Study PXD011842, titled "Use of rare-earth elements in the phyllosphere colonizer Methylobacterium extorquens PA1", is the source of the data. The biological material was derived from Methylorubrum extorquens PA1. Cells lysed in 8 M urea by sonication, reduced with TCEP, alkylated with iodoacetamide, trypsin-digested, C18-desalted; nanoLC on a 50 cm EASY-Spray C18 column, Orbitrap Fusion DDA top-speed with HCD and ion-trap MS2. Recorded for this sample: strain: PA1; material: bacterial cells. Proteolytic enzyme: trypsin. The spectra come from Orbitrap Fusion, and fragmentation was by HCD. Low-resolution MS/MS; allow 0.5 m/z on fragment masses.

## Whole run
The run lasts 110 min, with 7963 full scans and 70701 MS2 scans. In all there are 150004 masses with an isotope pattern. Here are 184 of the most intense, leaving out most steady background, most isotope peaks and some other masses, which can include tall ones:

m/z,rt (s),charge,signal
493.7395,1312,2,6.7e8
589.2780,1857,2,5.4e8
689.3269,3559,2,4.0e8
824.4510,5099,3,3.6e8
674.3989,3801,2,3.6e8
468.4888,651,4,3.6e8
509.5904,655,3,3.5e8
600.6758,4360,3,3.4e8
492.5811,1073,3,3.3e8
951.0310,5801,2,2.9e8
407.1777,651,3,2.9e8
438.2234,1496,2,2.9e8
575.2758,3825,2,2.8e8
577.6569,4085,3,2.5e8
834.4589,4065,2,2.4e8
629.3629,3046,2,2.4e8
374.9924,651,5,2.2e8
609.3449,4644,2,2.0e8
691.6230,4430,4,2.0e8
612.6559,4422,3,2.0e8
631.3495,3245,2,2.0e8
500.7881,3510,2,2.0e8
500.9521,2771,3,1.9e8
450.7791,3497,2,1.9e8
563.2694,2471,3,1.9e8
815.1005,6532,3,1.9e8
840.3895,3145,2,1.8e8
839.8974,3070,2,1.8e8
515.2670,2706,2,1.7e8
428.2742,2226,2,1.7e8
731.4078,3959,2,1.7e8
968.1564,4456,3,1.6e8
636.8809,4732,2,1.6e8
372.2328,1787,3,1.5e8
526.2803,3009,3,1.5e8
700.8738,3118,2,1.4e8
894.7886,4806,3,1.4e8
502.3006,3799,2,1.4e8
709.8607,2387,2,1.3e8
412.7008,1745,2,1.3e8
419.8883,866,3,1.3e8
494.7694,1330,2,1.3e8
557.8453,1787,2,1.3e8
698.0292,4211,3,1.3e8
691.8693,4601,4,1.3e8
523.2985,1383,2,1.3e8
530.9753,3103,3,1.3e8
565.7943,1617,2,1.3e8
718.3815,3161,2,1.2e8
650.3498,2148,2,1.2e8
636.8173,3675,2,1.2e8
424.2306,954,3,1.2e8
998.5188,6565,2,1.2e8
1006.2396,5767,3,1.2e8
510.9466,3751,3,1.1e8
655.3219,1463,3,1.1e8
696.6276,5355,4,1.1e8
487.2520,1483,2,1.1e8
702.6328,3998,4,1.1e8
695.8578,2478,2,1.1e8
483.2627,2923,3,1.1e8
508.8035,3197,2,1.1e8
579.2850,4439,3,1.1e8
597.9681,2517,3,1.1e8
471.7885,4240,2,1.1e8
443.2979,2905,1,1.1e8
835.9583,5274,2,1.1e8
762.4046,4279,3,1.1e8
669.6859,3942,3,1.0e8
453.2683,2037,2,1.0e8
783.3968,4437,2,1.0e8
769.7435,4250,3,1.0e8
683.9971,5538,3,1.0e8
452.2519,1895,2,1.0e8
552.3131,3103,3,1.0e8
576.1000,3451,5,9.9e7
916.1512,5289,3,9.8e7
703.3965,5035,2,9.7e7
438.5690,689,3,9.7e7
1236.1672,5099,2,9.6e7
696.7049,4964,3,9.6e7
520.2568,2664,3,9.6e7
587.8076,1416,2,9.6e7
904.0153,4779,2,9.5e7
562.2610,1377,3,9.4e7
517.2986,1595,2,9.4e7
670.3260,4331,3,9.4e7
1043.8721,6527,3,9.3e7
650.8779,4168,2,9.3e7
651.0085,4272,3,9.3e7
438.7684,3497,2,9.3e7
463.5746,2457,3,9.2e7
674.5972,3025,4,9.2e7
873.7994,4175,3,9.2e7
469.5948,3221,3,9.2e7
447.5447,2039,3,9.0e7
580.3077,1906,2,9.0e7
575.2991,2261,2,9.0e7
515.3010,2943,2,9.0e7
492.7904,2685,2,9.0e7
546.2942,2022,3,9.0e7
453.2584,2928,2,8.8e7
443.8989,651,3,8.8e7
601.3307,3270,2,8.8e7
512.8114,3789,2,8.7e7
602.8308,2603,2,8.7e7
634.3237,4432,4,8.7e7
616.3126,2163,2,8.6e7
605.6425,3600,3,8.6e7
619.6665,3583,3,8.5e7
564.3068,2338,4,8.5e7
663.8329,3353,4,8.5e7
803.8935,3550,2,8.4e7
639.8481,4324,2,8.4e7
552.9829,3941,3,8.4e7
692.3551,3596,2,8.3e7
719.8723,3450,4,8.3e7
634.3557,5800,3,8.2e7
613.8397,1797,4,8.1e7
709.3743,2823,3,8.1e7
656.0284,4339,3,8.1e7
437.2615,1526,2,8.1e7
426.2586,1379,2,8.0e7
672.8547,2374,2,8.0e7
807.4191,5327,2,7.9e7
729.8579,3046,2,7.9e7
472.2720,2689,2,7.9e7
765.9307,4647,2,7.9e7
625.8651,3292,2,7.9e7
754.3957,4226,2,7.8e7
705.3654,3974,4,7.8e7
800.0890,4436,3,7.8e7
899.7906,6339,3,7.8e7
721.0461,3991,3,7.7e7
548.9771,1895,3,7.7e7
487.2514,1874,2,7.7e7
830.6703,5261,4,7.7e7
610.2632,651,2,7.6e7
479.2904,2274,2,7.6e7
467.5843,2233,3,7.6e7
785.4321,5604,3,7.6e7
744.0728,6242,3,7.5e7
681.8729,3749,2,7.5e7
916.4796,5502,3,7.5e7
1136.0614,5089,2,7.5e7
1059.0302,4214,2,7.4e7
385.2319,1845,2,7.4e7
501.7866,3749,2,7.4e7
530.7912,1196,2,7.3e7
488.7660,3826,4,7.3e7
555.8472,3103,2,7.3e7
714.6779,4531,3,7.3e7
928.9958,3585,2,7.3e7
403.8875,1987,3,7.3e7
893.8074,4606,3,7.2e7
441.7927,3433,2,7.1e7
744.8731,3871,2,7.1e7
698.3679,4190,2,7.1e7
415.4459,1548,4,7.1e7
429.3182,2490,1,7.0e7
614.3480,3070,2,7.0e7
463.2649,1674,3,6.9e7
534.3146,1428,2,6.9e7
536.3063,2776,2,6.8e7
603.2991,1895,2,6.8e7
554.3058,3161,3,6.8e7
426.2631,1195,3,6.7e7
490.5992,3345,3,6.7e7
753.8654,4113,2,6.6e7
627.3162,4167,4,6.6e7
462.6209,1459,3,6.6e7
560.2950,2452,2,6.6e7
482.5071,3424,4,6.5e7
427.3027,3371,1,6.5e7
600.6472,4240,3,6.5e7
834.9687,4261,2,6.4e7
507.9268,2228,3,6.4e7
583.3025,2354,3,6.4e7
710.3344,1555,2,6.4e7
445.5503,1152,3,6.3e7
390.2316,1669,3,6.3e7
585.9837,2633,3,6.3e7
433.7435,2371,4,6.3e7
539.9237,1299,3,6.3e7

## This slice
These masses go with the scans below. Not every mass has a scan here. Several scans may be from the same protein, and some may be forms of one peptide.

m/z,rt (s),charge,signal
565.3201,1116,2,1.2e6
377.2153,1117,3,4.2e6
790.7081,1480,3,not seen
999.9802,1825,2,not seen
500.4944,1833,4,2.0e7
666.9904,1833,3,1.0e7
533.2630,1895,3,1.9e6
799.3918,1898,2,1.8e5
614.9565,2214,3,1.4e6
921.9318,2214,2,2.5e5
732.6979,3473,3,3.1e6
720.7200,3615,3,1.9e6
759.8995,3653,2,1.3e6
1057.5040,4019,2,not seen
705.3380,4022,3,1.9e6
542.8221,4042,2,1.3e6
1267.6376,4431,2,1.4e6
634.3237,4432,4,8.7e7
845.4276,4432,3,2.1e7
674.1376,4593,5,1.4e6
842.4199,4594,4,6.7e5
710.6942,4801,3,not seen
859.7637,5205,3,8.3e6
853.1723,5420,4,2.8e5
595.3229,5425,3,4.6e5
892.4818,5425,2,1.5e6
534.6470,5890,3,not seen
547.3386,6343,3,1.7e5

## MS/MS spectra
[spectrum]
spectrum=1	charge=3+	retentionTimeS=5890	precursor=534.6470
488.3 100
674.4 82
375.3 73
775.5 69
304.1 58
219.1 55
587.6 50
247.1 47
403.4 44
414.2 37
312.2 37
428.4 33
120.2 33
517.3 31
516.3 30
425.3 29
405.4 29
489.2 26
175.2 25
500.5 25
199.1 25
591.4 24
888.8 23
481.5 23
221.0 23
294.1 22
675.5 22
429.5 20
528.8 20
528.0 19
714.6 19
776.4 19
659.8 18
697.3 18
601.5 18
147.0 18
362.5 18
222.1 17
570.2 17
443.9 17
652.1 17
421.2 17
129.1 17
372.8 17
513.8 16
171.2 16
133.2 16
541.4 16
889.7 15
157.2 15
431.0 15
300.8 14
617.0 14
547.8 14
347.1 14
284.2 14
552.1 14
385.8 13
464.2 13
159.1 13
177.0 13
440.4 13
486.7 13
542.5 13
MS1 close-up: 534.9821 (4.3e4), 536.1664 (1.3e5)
Possible identities:
1) VFGVPTILTSVIAER, probability 0.99
From: Hydrolase (KEC54_09600, A0AAX3WMH4, Methylorubrum extorquens)
Annotation: y1 (175.2); y3 (375.3); y4 (488.3); y5 (587.6); y6 (674.4); y7 (775.5); y10++ (552.1); b2 (247.1); b4 (403.4); b6 (601.5); b8++ (414.2); y1-H2O (157.2); a2 (219.1); y2 or b3 (304.1); b7 or b14++ (714.6); precursor-H2O+++ (528.8); imm(F) (120.2); y4 iso1 (489.2); y6 iso1 (675.5); y7 iso1 (776.4)

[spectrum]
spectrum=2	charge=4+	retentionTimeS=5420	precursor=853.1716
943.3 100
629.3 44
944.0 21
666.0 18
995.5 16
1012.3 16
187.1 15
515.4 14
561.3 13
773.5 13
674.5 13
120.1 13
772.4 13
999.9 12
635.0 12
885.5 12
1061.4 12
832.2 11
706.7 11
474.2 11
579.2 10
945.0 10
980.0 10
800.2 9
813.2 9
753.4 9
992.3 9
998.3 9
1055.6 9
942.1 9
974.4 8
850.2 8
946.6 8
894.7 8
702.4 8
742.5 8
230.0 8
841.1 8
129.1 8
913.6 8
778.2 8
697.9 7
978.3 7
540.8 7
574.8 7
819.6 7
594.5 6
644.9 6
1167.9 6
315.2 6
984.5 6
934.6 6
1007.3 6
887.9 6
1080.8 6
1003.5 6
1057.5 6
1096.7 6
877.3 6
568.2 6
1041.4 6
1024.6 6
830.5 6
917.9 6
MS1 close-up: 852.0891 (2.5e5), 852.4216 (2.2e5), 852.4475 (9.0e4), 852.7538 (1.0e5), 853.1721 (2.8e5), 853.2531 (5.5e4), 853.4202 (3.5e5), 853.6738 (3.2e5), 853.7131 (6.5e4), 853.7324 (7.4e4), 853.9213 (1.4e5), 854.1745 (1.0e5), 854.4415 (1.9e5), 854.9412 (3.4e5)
Possible identities:
1) [Carbamyl]-WFNEQKGFGFIQPEDGSKDVFVHISAVER, probability 0.75
From: Cold-shock protein (cspE, A0A1S1P5F5, Methylorubrum extorquens), if the peptide is right
Annotation: y4 (474.2); y5 (561.3); y6 (674.5); y9 (1057.5); y10++ (579.2); y14++ (772.4); y14+++ (515.4); y16++ (894.7); y17++ (943.3); y17+++ (629.3); y18++ (1007.3); y27+++ (1012.3); b1 (230.0); b8++ (540.8); y16-H2O++ (885.5); imm(F) (120.1)

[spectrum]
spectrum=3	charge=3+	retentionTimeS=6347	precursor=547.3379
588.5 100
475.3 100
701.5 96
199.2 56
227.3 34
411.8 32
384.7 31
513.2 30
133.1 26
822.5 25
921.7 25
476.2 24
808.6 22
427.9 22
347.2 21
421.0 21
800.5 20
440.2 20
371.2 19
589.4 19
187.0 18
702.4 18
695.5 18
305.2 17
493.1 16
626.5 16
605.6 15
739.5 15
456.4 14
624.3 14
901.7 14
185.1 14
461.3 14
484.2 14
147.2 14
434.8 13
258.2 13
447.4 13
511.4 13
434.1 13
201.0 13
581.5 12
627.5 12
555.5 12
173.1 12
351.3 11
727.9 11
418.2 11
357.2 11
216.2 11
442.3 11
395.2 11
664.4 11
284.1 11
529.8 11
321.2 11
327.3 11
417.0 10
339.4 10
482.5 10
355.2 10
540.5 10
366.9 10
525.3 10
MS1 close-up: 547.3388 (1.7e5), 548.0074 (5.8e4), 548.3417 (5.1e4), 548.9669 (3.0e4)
Possible identities:
1) LIGEAAALTVLLGASLK, probability 0.99
From: Hsp33 family molecular chaperone (BK022_00675, A0A1S1P5E0, Methylorubrum extorquens)
Annotation: y1 (147.2); y3 (347.2); y4 (418.2); y5 (475.3); y6 (588.5); y7 (701.5); y8 (800.5); y9 (901.7); b2 (227.3); b5 (484.2); b6 (555.5); b7 (626.5); b8 (739.5); b9++ (421.0); b4-H2O (395.2); b9-H2O++ (411.8); a2 (199.2); y5 iso1 (476.2); y6 iso1 (589.4); y7 iso1 (702.4)

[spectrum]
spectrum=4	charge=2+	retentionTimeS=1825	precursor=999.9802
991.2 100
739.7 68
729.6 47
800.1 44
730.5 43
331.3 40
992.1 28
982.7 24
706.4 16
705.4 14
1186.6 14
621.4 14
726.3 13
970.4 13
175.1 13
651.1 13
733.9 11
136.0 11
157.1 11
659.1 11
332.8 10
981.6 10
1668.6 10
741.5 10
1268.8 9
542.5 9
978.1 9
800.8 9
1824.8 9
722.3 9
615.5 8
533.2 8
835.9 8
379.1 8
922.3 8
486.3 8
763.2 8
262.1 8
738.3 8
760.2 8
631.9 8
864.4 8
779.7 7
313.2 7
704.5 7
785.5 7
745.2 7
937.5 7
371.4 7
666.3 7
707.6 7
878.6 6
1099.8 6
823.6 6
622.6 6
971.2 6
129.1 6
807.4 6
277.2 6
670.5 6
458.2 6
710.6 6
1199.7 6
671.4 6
Possible identities:
1) GLTEGQKVSYEMETDRR, probability 0.99
From: Cold-shock protein (cspE, A0A1S1P5F5, Methylorubrum extorquens)
Annotation: y1 (175.1); y2 (331.3); y6 (807.4); y9 (1186.6); y13++ (800.1); y14++ (864.4); b5 (458.2); b15 (1668.6); b16 (1824.8); y1-H2O (157.1); y2-H2O (313.2); a8 (785.5); precursor-H2O++ (991.2); imm(Y) (136.0)

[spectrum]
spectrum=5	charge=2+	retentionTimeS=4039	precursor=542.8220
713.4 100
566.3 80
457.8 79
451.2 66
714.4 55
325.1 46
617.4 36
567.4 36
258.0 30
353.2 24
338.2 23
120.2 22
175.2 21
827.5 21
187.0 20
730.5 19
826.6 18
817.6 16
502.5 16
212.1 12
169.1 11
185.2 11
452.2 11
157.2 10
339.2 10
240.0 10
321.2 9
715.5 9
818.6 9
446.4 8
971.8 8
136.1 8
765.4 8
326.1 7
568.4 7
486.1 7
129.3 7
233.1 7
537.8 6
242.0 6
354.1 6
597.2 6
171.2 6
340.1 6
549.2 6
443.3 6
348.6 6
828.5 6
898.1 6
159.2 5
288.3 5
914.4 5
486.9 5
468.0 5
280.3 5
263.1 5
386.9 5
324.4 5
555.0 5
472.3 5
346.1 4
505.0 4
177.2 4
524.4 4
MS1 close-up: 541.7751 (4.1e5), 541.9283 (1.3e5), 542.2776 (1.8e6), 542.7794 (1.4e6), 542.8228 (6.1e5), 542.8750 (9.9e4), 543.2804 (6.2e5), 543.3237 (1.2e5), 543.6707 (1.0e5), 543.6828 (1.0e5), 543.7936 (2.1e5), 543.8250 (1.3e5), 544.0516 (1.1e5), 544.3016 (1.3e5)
Possible identities:
1) LGPSIDTILR, probability 0.99
From: Hsp33 family molecular chaperone (BK022_00675, A0A1S1P5E0, Methylorubrum extorquens)
Annotation: y1 (175.2); y2 (288.3); y4 (502.5); y5 (617.4); y6 (730.5); y7 (817.6); y8++ (457.8); b2 (171.2); y1-H2O (157.2); b4-NH3 (338.2); y7 iso1 (818.6)

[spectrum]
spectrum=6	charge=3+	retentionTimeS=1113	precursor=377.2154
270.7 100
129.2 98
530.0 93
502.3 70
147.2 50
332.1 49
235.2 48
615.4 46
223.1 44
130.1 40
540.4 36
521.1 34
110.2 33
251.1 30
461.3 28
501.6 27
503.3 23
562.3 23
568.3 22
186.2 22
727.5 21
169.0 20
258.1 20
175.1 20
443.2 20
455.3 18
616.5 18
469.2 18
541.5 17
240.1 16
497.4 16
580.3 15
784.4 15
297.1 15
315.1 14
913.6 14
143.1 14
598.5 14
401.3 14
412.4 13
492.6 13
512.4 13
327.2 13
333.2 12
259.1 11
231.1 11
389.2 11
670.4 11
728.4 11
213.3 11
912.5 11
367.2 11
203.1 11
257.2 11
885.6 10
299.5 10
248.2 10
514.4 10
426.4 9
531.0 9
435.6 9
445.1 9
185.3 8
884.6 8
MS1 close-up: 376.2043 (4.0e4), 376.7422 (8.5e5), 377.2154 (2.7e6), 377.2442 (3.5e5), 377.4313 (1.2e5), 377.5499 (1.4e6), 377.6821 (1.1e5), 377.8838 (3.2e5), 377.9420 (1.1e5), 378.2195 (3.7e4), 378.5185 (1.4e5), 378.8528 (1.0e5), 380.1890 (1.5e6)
Possible identities:
1) AGLRGLTEGQK, probability 0.99
From: Cold-shock protein (cspE, A0A1S1P5F5, Methylorubrum extorquens)
Annotation: y1 (147.2); y3 (332.1); y4 (461.3); y4++ (231.1); y5 (562.3); y9++ (501.6); y10++ (530.0); b5 (455.3); b6 (568.3); y2-NH3 (258.1); y3-NH3 (315.1)

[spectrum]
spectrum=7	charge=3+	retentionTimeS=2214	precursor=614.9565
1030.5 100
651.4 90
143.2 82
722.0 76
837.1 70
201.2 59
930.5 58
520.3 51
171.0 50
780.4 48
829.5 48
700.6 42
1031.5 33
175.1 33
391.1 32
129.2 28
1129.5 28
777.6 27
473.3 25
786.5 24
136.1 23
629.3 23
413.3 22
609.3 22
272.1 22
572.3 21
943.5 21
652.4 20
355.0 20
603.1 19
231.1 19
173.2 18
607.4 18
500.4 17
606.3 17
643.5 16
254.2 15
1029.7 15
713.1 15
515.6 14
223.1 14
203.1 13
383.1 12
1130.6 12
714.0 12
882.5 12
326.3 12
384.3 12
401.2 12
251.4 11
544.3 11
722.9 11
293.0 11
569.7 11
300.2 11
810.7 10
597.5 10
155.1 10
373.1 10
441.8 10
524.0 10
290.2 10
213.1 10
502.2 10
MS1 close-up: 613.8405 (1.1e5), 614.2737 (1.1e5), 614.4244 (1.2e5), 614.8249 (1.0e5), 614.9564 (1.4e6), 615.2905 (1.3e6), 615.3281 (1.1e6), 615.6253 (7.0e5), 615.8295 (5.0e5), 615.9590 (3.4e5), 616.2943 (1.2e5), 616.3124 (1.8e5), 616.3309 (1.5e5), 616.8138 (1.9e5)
Against scan 4, the neutral mass is about 156.10 Da lighter. Recurring here: that scan's y1. Moved by the same mass, divided by the ion's charge: that scan's y6 to 651.4 (y5 here), y9 to 1030.5 (y8 here), y13++ to 722.0 (y12++ here), y14++ to 786.5 (y13++ here).
Possible identities:
1) GLTEGQKVSYEMETDR, probability 0.99
From: Cold-shock protein (cspE, A0A1S1P5F5, Methylorubrum extorquens)
Annotation: y1 (175.1); y2 (290.2); y3 (391.1); y4 (520.3); y5 (651.4); y5++ (326.3); y6 (780.4); y7 (943.5); y8 (1030.5); y9 (1129.5); y10++ (629.3); y12++ (722.0); y13++ (786.5); y14++ (837.1); b2 (171.0); b3 (272.1); b4 (401.2); b4++ (201.2); b3-H2O (254.2); b9-H2O (882.5); b9-H2O++ (441.8); a2 (143.2); b14++ or y13-H2O++ (777.6); precursor-H2O+++ (609.3); imm(Y) (136.1); y5 iso1 (652.4); y8 iso1 (1031.5); y9 iso1 (1130.6)

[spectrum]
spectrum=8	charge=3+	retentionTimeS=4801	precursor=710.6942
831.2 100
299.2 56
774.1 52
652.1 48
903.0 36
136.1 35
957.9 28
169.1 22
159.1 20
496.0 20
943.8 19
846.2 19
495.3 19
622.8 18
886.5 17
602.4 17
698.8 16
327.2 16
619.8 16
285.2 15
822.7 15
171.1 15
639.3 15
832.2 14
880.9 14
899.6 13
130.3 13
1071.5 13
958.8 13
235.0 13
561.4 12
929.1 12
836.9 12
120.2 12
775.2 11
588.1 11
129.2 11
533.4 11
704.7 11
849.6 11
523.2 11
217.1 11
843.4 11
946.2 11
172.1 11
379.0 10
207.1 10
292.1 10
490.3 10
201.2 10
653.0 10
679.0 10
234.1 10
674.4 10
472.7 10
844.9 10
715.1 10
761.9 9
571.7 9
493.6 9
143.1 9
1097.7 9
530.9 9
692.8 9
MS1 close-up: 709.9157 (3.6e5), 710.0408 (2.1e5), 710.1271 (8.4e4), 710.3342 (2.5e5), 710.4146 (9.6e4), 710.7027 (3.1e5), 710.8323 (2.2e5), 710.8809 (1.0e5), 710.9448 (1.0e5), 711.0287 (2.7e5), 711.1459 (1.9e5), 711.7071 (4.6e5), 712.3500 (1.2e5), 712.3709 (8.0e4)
Possible identities:
1) TDGPVNMLVVDFEAPDRVR, probability 0.99
From: Hsp33 family molecular chaperone (BK022_00675, A0A1S1P5E0, Methylorubrum extorquens)
Annotation: y8++ (495.3); y10++ (602.4); y11++ (652.1); y13++ (774.1); y14++ (831.2); b2 (217.1); b7 (715.1); y16++ or b17++ (929.1); precursor-H2O+++ (704.7); imm(F) (120.2)

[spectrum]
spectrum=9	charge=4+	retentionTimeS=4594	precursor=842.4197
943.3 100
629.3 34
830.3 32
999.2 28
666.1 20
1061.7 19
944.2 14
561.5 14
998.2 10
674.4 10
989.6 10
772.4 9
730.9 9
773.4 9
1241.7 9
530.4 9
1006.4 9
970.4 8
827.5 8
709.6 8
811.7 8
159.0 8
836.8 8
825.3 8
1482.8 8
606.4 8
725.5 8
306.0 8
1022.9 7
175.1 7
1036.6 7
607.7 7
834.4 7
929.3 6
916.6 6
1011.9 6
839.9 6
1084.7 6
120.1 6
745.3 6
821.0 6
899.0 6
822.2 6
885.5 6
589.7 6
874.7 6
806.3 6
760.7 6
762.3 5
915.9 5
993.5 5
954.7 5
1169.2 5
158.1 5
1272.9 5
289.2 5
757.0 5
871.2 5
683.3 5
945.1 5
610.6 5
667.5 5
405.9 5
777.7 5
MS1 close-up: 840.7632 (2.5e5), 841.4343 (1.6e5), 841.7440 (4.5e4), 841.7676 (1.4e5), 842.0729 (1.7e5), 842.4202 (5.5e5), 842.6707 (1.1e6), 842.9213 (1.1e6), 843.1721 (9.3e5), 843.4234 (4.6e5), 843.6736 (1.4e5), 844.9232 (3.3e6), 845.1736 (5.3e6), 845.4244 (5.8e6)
Possible identities:
1) WFNEQKGFGFIQPEDGSKDVFVHISAVER, probability 0.90
From: Cold-shock protein (cspE, A0A1S1P5F5, Methylorubrum extorquens)
Annotation: y1 (175.1); y5 (561.5); y6 (674.4); y7 (811.7); y14++ (772.4); y15++ (830.3); y17++ (943.3); y17+++ (629.3); y19+++ (709.6); y21+++ (777.7); b10 (1241.7); y1-NH3 (158.1); y18-H2O++ (998.2); y18-H2O+++ or y18-NH3+++ (666.1); imm(F) (120.1)

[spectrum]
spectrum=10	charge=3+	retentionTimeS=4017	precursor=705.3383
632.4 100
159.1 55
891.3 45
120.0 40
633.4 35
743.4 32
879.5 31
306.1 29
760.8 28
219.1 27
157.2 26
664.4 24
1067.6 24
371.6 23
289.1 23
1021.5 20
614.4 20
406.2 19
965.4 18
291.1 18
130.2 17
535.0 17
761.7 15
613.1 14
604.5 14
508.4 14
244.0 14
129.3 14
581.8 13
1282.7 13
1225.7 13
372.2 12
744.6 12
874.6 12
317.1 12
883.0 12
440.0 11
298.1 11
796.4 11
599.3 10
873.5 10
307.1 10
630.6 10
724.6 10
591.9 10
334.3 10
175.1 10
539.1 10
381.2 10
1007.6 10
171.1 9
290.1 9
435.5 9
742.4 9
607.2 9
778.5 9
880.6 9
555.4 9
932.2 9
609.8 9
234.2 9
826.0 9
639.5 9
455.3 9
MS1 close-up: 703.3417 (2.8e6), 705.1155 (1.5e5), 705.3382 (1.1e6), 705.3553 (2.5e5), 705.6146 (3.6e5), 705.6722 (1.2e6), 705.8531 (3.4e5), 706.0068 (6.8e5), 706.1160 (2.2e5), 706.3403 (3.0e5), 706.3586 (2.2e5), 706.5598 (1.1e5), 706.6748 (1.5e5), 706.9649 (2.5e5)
Possible identities:
1) WFNEQKGFGFIQPEDGSK, probability 0.99
From: Cold-shock protein (cspE, A0A1S1P5F5, Methylorubrum extorquens)
Annotation: y2 (234.2); y3 (291.1); y4 (406.2); y5 (535.0); y6 (632.4); y8 (873.5); y16++ (891.3); b2 (334.3); y6-H2O (614.4); y7-NH3 (743.4); a2 (306.1); imm(F) (120.0); imm(W) (159.1); y6 iso1 (633.4)

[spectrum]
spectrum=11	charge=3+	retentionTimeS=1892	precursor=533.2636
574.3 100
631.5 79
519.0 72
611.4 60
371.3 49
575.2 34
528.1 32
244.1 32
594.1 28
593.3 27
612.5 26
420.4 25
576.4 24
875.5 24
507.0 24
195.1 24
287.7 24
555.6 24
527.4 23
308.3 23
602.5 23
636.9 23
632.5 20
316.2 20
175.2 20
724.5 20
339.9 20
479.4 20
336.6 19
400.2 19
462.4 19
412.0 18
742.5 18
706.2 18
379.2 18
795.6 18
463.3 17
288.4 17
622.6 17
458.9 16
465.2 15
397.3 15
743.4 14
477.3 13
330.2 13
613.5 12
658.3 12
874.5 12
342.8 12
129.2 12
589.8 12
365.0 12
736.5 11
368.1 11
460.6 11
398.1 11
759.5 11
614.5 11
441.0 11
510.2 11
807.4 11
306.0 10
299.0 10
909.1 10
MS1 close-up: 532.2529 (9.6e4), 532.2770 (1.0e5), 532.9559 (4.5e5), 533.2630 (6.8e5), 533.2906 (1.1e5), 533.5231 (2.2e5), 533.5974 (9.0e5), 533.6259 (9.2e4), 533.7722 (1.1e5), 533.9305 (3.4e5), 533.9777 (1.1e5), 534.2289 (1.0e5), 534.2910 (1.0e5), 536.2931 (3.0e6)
Possible identities:
1) GHLAMTIDQGPSQSR, probability 0.99
From: Hsp33 family molecular chaperone (BK022_00675, A0A1S1P5E0, Methylorubrum extorquens)
Annotation: y1 (175.2); y4 (477.3); y5 (574.3); y6 (631.5); y6++ (316.2); y7 (759.5); y8 (874.5); b2 (195.1); b3 (308.3); b4 (379.2); b6 (611.4); b7 (724.5); b8++ (420.4); y7-H2O++ (371.3); precursor-H2O+++ (527.4); y5 iso1 (575.2); b6 iso1 (612.5); y6 iso1 (632.5)

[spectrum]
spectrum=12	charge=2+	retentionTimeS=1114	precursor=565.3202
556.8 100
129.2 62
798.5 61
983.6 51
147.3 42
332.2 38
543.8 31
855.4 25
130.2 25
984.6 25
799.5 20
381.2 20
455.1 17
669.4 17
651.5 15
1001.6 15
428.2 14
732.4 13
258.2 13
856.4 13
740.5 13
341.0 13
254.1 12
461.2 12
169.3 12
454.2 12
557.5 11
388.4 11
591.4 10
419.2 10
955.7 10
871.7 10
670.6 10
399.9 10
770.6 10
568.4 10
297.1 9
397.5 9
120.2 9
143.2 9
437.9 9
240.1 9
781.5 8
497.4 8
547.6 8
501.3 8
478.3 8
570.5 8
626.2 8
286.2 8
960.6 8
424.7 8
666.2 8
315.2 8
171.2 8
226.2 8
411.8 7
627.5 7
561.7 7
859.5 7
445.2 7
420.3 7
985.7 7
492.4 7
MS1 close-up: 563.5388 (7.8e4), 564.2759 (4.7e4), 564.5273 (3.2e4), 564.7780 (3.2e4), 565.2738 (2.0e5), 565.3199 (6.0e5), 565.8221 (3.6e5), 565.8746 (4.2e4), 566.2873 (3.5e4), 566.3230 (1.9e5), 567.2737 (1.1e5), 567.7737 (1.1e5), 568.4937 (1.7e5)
The same neutral mass as scan 6, in a different charge state and at about the same time. Shared peaks include scan 6's b6, y1, y3, y4 and y9++.
Possible identities:
1) AGLRGLTEGQK, probability 0.99
From: Cold-shock protein (cspE, A0A1S1P5F5, Methylorubrum extorquens)
Annotation: y1 (147.3); y3 (332.2); y4 (461.2); y7 (732.4); y9 (1001.6); y9++ (501.3); b6 (568.4); b7 (669.4); b8 (798.5); b8++ (399.9); b9 (855.4); b10 (983.6); y2-NH3 (258.2); y3-NH3 (315.2); b4-NH3 (381.2); b7-H2O (651.5); b8-NH3 (781.5); b2 or y1-H2O (129.2); precursor-H2O++ (556.8); b8 iso1 (799.5); b9 iso1 (856.4)

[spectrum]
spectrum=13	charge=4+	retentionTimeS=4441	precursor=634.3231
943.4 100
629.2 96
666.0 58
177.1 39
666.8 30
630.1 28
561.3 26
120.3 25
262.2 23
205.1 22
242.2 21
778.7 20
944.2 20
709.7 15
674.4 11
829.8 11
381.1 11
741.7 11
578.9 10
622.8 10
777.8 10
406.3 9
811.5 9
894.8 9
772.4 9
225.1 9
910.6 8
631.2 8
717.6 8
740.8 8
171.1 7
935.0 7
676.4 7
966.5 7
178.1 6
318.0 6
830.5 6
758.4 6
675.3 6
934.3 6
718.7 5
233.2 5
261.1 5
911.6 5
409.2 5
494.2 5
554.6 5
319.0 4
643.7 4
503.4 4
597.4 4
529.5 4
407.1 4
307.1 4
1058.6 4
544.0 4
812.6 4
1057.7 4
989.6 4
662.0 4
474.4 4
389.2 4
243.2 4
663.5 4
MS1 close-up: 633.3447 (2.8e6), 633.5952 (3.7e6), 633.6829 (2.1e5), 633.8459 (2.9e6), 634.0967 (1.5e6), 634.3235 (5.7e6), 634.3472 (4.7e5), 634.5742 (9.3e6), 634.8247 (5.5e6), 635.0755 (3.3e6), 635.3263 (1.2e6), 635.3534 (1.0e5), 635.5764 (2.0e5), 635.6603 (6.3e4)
Relative to scan 9, this peptide measures about 832.39 Da lighter. Shared peaks include that scan's y6, y7, y14++, y15++, y17++, y17+++, y19+++ and y21+++. Shifted by that mass: scan 9's b10 to 409.2 (b4 here).
Possible identities:
1) GFGFIQPEDGSKDVFVHISAVER, probability 0.99
From: Cold-shock protein (cspE, A0A1S1P5F5, Methylorubrum extorquens)
Annotation: y4 (474.4); y5 (561.3); y6 (674.4); y7 (811.5); y7++ (406.3); y8 (910.6); y10++ (578.9); y14++ (772.4); y15++ (829.8); y16++ (894.8); y17++ (943.4); y17+++ (629.2); y19+++ (709.7); y21+++ (777.8); b2 (205.1); b3 (262.2); b4 (409.2); a2 (177.1); y18-H2O+++ or y18-NH3+++ (666.0); imm(F) (120.3); y6 iso1 (675.3); y7 iso1 (812.6); y8 iso1 (911.6)

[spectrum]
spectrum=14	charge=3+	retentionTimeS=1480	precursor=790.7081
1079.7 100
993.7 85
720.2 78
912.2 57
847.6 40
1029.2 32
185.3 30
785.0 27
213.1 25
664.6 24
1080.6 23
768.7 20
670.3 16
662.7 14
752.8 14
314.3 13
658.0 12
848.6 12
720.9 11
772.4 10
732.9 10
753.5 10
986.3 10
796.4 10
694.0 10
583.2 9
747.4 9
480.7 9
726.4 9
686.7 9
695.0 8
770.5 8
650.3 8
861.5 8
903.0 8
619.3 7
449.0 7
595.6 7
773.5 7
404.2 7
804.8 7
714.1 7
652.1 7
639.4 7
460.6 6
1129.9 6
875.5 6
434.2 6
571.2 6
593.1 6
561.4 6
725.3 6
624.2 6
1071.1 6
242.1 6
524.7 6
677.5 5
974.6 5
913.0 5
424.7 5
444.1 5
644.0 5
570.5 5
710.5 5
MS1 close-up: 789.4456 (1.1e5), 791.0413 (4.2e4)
Possible identities:
1) IVTAYESAAHGEGESDRNPNPR, probability 0.99
From: PhoH-like protein (ybeZ, A0A2N9AP38, Methylorubrum extorquens)
Annotation: y12++ (664.6); y14++ (768.7); y16++ (847.6); y17++ (912.2); y18++ (993.7); y19++ (1029.2); y19+++ (686.7); y20++ (1079.7); y20+++ (720.2); b2 (213.1); b3 (314.3); b6 (677.5); b13++ (644.0); y17-H2O++ (903.0); a2 (185.3); b19+++ or y18+++ (662.7); y13++ or b21+++ (732.9); precursor-H2O+++ (785.0)

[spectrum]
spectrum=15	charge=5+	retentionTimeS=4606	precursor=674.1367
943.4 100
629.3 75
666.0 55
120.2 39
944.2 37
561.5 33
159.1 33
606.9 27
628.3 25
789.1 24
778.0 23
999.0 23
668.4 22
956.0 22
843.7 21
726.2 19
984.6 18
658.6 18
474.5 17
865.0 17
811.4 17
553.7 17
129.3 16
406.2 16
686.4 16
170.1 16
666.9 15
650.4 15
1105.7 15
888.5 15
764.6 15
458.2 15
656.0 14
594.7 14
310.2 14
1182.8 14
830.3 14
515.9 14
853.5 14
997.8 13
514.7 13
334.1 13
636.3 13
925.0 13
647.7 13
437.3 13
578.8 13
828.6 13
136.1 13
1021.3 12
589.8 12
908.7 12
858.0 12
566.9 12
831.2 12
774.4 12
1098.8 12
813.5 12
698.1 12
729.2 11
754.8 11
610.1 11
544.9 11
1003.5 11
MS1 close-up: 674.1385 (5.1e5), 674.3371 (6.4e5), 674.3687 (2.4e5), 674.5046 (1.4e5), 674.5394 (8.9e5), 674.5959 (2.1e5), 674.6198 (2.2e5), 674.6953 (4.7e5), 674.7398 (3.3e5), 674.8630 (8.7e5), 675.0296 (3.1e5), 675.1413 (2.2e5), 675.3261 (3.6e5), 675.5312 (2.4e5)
Same neutral mass as scan 9, in a different charge state and at about the same time. Shared peaks include scan 9's y5, y7, y15++, y17++ and y17+++.
Possible identities:
1) WFNEQKGFGFIQPEDGSKDVFVHISAVER, probability 0.90
From: Cold-shock protein (cspE, A0A1S1P5F5, Methylorubrum extorquens)
Annotation: y4 (474.5); y5 (561.5); y7 (811.4); y15++ (830.3); y17++ (943.4); y17+++ (629.3); y24+++ (888.5); b2 (334.1); b17++ (984.6); y18-H2O+++ (666.0); imm(F) (120.2); imm(W) (159.1)

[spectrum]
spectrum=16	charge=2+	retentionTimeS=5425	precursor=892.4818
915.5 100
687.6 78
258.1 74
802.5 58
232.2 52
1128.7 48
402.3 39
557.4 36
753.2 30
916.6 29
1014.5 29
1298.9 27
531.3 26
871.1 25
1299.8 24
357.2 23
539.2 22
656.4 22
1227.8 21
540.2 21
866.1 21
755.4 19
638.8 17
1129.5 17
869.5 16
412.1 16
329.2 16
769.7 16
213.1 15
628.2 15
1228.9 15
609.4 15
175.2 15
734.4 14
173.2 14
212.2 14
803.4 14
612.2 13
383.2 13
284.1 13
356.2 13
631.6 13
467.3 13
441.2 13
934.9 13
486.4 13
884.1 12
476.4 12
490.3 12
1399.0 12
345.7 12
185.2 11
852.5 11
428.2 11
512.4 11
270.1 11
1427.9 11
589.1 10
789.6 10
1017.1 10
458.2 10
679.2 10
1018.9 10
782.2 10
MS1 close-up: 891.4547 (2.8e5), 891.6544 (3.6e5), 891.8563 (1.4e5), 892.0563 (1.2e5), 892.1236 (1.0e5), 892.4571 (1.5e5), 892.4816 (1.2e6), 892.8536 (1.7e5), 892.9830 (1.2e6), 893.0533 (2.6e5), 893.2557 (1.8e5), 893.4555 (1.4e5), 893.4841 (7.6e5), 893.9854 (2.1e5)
Possible identities:
1) SGLVEAVNVLDGVEGIGR, probability 0.99
From: PhoH-like protein (ybeZ, A0A2N9AP38, Methylorubrum extorquens)
Annotation: y1 (175.2); y2 (232.2); y4 (402.3); y5 (531.3); y7 (687.6); y8 (802.5); y9 (915.5); y10 (1014.5); y11 (1128.7); y12 (1227.8); y13 (1298.9); y14 (1427.9); b3 (258.1); b4 (357.2); b5 (486.4); b6 (557.4); b7 (656.4); b9 (869.5); b9-NH3 (852.5); a4 (329.2); a5 or y9++ (458.2); y8 iso1 (803.4); y9 iso1 (916.6); y12 iso1 (1228.9); y13 iso1 (1299.8)

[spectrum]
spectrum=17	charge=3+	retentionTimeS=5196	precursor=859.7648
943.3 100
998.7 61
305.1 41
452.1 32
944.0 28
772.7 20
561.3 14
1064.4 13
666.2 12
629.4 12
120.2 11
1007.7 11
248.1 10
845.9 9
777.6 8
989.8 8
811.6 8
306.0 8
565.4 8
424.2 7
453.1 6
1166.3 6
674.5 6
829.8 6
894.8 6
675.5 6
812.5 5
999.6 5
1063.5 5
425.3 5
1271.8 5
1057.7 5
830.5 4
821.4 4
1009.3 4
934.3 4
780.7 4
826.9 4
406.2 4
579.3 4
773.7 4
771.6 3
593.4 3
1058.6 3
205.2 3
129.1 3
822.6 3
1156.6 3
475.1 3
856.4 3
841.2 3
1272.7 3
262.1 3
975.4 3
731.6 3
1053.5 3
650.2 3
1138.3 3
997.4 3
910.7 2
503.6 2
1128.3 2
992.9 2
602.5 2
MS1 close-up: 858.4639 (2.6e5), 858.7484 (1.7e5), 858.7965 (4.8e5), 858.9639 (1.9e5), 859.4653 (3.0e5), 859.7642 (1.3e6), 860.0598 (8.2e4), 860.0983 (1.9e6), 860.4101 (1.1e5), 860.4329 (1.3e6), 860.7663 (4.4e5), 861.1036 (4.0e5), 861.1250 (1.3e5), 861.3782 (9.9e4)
Relative to scan 13, this peptide measures about 43.01 Da heavier. Shared peaks include that scan's y5, y6, y7, y8, y14++, y17++ and y21+++. Moved by the same mass: scan 13's b2 to 248.1, b3 to 305.1, b4 to 452.1.
Possible identities:
1) [Carbamyl]-GFGFIQPEDGSKDVFVHISAVER, probability 0.90
From: Cold-shock protein (cspE, A0A1S1P5F5, Methylorubrum extorquens)
Annotation: y5 (561.3); y6 (674.5); y7 (811.6); y8 (910.7); y9 (1057.7); y10 (1156.6); y11 (1271.8); y14++ (772.7); y17++ (943.3); y21+++ (777.6); b2 (248.1); b3 (305.1); b4 (452.1); b5 (565.4); b18++ (1009.3); y17+++ or b17-H2O+++ (629.4); imm(F) (120.2); b4 iso1 (453.1); y7 iso1 (812.5); y9 iso1 (1058.6); y11 iso1 (1272.7)

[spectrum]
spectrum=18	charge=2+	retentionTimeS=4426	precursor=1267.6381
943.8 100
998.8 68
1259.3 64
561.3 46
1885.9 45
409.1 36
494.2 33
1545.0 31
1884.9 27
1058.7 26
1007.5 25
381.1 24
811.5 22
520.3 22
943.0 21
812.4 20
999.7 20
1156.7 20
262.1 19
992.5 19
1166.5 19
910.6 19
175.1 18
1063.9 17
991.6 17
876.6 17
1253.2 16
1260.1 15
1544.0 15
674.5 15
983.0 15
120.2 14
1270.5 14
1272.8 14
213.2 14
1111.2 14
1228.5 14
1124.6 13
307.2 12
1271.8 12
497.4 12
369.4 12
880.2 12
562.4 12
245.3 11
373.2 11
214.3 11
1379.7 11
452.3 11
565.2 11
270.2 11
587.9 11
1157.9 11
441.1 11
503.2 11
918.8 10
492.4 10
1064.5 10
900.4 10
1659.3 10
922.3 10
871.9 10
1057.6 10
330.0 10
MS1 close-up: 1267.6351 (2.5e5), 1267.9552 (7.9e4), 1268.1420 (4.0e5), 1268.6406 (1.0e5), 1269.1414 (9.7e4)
The same neutral mass as scan 13, at another charge and at about the same time. Recurring here: that scan's b3, b4, y5, y6, y7, y8 and y17++.
Possible identities:
1) GFGFIQPEDGSKDVFVHISAVER, probability 0.99
From: Cold-shock protein (cspE, A0A1S1P5F5, Methylorubrum extorquens)
Annotation: y1 (175.1); y5 (561.3); y6 (674.5); y7 (811.5); y8 (910.6); y9 (1057.6); y10 (1156.7); y11 (1271.8); y14 (1544.0); y17 (1884.9); y17++ (943.0); y19++ (1063.9); b3 (262.1); b4 (409.1); b8 (876.6); b9 (991.6); a4 (381.1); a5 (494.2); imm(F) (120.2); y5 iso1 (562.4)

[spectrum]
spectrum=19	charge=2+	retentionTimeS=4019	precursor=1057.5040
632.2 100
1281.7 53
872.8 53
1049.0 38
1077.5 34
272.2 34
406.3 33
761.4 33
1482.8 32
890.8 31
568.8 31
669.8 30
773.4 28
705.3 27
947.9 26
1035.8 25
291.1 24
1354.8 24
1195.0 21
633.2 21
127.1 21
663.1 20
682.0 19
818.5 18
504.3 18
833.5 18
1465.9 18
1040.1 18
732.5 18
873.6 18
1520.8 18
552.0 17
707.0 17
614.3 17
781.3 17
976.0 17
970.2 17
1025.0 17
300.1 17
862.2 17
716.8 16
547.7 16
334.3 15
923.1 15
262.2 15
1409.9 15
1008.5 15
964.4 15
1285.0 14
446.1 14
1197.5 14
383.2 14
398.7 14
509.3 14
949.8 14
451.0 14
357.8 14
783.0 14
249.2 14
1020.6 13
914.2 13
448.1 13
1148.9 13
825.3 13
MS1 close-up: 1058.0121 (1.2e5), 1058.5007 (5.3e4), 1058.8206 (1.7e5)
The same neutral mass as scan 10, at another charge and at about the same time. Shared peaks include scan 10's b2, y3, y4 and y6.
Possible identities:
1) WFNEQKGFGFIQPEDGSK, probability 0.99
From: Cold-shock protein (cspE, A0A1S1P5F5, Methylorubrum extorquens)
Annotation: y3 (291.1); y4 (406.3); y6 (632.2); y9 (1020.6); y10 (1077.5); y12 (1281.7); y13 (1409.9); y16++ (890.8); b2 (334.3); b3 (448.1); b5 (705.3); b6 (833.5); b11 (1354.8); b12 (1482.8); y6-H2O (614.3); y14-NH3 (1520.8); b12-NH3 (1465.9); precursor-H2O++ (1049.0); y6 iso1 (633.2)

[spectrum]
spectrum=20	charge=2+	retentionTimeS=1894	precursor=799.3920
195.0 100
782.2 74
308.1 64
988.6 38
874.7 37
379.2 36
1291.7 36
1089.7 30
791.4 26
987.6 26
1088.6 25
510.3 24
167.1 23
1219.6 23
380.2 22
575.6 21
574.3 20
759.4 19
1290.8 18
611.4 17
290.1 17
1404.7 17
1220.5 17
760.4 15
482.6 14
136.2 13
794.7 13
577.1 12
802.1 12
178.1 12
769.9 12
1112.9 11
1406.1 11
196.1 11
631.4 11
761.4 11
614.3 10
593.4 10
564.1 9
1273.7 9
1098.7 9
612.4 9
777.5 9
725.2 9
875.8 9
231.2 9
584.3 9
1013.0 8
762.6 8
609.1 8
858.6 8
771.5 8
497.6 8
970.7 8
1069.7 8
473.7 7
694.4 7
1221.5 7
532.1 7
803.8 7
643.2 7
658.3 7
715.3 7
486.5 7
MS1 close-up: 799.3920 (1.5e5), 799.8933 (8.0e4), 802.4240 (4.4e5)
The same neutral mass as scan 11, in a different charge state and at about the same time. Recurring here: that scan's b2, b3, b4, b6, y5, y6, y7 and y8.
Possible identities:
1) GHLAMTIDQGPSQSR, probability 0.99
From: Hsp33 family molecular chaperone (BK022_00675, A0A1S1P5E0, Methylorubrum extorquens)
Annotation: y5 (574.3); y6 (631.4); y7 (759.4); y8 (874.7); y9 (987.6); y10 (1088.6); y11 (1219.6); y12 (1290.8); b2 (195.0); b3 (308.1); b4 (379.2); b5 (510.3); b6 (611.4); y6-NH3 (614.3); y9-NH3 (970.7); y12-NH3 (1273.7); b3-H2O (290.1); b6-H2O (593.4); a2 (167.1); b6 iso1 (612.4); y8 iso1 (875.8); y11 iso1 (1220.5)

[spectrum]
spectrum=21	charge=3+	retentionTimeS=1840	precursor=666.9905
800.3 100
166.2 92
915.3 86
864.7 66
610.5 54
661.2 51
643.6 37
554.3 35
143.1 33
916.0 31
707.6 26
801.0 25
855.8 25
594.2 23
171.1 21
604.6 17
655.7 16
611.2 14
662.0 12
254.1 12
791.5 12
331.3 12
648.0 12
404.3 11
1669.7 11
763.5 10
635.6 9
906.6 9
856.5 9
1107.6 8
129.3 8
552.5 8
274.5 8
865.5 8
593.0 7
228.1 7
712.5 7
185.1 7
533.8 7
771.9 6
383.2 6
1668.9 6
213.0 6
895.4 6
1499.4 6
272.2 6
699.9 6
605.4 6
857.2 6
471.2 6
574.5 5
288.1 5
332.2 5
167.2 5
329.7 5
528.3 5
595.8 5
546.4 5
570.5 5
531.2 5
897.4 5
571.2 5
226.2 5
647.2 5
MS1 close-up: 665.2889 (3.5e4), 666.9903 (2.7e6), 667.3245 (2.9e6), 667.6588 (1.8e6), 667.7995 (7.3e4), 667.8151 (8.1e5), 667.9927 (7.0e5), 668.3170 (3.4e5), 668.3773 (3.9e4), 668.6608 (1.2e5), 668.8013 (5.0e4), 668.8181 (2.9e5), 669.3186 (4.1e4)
Same neutral mass as scan 4, at another charge and at about the same time. Recurring here: that scan's b15, y2, y13++ and y14++.
Possible identities:
1) GLTEGQKVSYEMETDRR, probability 0.99
From: Cold-shock protein (cspE, A0A1S1P5F5, Methylorubrum extorquens)
Annotation: y2 (331.3); y2++ (166.2); y6++ (404.3); y9++ (594.2); y10++ (643.6); y11++ (707.6); y13++ (800.3); y13+++ (533.8); y14++ (864.7); y15++ (915.3); y15+++ (610.5); y16+++ (648.0); b2 (171.1); b3 (272.2); b15 (1668.9); b3-H2O (254.1); b4-H2O (383.2); a2 (143.1); y15-H2O+++ or y15-NH3+++ (604.6); y14-H2O++ or y14-NH3++ (855.8); precursor-H2O+++ (661.2)

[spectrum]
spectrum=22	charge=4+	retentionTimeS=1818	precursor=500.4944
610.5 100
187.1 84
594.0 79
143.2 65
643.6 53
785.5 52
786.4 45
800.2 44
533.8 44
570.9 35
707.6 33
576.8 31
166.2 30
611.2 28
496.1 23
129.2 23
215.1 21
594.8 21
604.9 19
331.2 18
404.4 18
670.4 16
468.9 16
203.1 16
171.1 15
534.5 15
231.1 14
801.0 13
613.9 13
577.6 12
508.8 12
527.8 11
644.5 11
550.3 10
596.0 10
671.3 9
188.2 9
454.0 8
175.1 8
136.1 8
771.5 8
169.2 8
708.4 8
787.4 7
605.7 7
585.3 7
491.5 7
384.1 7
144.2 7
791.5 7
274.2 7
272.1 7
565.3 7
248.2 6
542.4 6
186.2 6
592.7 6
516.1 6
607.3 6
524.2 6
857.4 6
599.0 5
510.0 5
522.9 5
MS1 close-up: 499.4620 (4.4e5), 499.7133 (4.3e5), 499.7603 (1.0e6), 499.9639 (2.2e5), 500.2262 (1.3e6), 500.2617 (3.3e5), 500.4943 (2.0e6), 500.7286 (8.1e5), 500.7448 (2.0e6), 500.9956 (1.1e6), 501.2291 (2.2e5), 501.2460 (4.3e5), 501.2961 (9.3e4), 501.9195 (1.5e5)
Same neutral mass as scan 21, in a different charge state and at about the same time. The peaks in common include scan 21's y2++, y6++, y9++, y10++, y11++, y13++, y13+++ and y15+++.
Possible identities:
1) GLTEGQKVSYEMETDRR, probability 0.99
From: Cold-shock protein (cspE, A0A1S1P5F5, Methylorubrum extorquens)
Annotation: y1 (175.1); y2 (331.2); y2++ (166.2); y4++ (274.2); y6++ (404.4); y7++ (468.9); y8++ (550.3); y9++ (594.0); y10++ (643.6); y11++ (707.6); y12++ (771.5); y13++ (800.2); y13+++ (533.8); y14+++ (576.8); y15+++ (610.5); b2 (171.1); b3 (272.1); a2 (143.2); precursor-H2O++++ (496.1); imm(Y) (136.1)

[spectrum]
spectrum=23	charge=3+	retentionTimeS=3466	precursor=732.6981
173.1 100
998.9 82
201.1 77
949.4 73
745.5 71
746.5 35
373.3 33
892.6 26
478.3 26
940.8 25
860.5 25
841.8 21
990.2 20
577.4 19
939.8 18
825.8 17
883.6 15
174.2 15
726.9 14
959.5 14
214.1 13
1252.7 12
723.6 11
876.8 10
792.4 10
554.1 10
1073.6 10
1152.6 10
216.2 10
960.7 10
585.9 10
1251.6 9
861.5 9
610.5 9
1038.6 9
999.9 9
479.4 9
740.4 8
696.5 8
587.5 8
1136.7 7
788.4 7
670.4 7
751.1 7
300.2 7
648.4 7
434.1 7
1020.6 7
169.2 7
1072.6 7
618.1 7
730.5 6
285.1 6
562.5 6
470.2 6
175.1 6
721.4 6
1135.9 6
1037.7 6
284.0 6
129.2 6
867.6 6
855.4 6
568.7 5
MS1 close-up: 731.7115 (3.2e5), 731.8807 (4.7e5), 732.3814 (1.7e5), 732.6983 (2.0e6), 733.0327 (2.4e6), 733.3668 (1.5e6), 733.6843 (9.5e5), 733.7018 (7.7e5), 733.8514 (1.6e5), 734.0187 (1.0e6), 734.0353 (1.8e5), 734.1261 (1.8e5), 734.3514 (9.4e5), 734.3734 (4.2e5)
Possible identities:
1) SLVNTVEDHEIVDPAVSSER, probability 0.99
From: Hsp33 family molecular chaperone (BK022_00675, A0A1S1P5E0, Methylorubrum extorquens)
Annotation: y4 (478.3); y5 (577.4); y6 (648.4); y7 (745.5); y7++ (373.3); y8 (860.5); y9 (959.5); y10 (1072.6); y15++ (841.8); y17++ (949.4); y18++ (998.9); b2 (201.1); b3 (300.2); b11-H2O++ (610.5); a2 (173.1); y4 iso1 (479.4); y7 iso1 (746.5); y8 iso1 (861.5)

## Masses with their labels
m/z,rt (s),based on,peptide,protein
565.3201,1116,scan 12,AGLRGLTEGQK,cspE
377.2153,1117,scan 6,AGLRGLTEGQK,cspE
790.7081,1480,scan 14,IVTAYESAAHGEGESDRNPNPR,ybeZ
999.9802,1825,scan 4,GLTEGQKVSYEMETDRR,cspE
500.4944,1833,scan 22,GLTEGQKVSYEMETDRR,cspE
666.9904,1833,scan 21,GLTEGQKVSYEMETDRR,cspE
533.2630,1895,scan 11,GHLAMTIDQGPSQSR,Hsp33 family molecular chaperone (A0A1S1P5E0)
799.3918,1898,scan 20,GHLAMTIDQGPSQSR,Hsp33 family molecular chaperone (A0A1S1P5E0)
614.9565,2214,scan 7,GLTEGQKVSYEMETDR,cspE
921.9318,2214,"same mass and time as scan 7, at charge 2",GLTEGQKVSYEMETDR,cspE
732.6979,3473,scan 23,SLVNTVEDHEIVDPAVSSER,Hsp33 family molecular chaperone (A0A1S1P5E0)
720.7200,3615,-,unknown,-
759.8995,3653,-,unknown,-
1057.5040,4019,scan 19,WFNEQKGFGFIQPEDGSK,cspE
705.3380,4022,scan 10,WFNEQKGFGFIQPEDGSK,cspE
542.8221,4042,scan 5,LGPSIDTILR,Hsp33 family molecular chaperone (A0A1S1P5E0)
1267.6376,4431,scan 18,GFGFIQPEDGSKDVFVHISAVER,cspE
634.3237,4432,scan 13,GFGFIQPEDGSKDVFVHISAVER,cspE
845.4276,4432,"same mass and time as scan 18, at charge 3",GFGFIQPEDGSKDVFVHISAVER,cspE
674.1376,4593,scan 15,WFNEQKGFGFIQPEDGSKDVFVHISAVER,cspE
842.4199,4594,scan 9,WFNEQKGFGFIQPEDGSKDVFVHISAVER,cspE
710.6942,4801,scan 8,TDGPVNMLVVDFEAPDRVR,Hsp33 family molecular chaperone (A0A1S1P5E0)
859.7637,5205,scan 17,[Carbamyl]-GFGFIQPEDGSKDVFVHISAVER,cspE
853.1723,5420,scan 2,[Carbamyl]-WFNEQKGFGFIQPEDGSKDVFVHISAVER (uncertain),"cspE, if the peptide is right"
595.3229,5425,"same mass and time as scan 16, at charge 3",SGLVEAVNVLDGVEGIGR,ybeZ
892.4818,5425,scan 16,SGLVEAVNVLDGVEGIGR,ybeZ
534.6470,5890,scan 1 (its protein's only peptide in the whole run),VFGVPTILTSVIAER,Hydrolase (A0AAX3WMH4) (rests on one peptide)
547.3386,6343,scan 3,LIGEAAALTVLLGASLK,Hsp33 family molecular chaperone (A0A1S1P5E0)

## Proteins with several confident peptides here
- Scans 3, 5, 8, 11, 20 and 23: 5 peptides of Hsp33 family molecular chaperone (BK022_00675, A0A1S1P5E0, Methylorubrum extorquens). These scans cover residues 37-46, 57-73, 84-102, 128-142 and 236-255 of its 335 residues.
- Scans 4, 6, 7, 9, 10, 12, 13, 15, 17, 18, 19, 21 and 22: 6 peptides of Cold-shock protein (cspE, A0A1S1P5F5, Methylorubrum extorquens). These scans cover residues 8-57 of its 69 residues. Scan 2 may belong here too.
- Scans 14 and 16: 2 peptides of PhoH-like protein (ybeZ, A0A2N9AP38, Methylorubrum extorquens). These scans cover residues 308-325 and 342-363 of its 368 residues.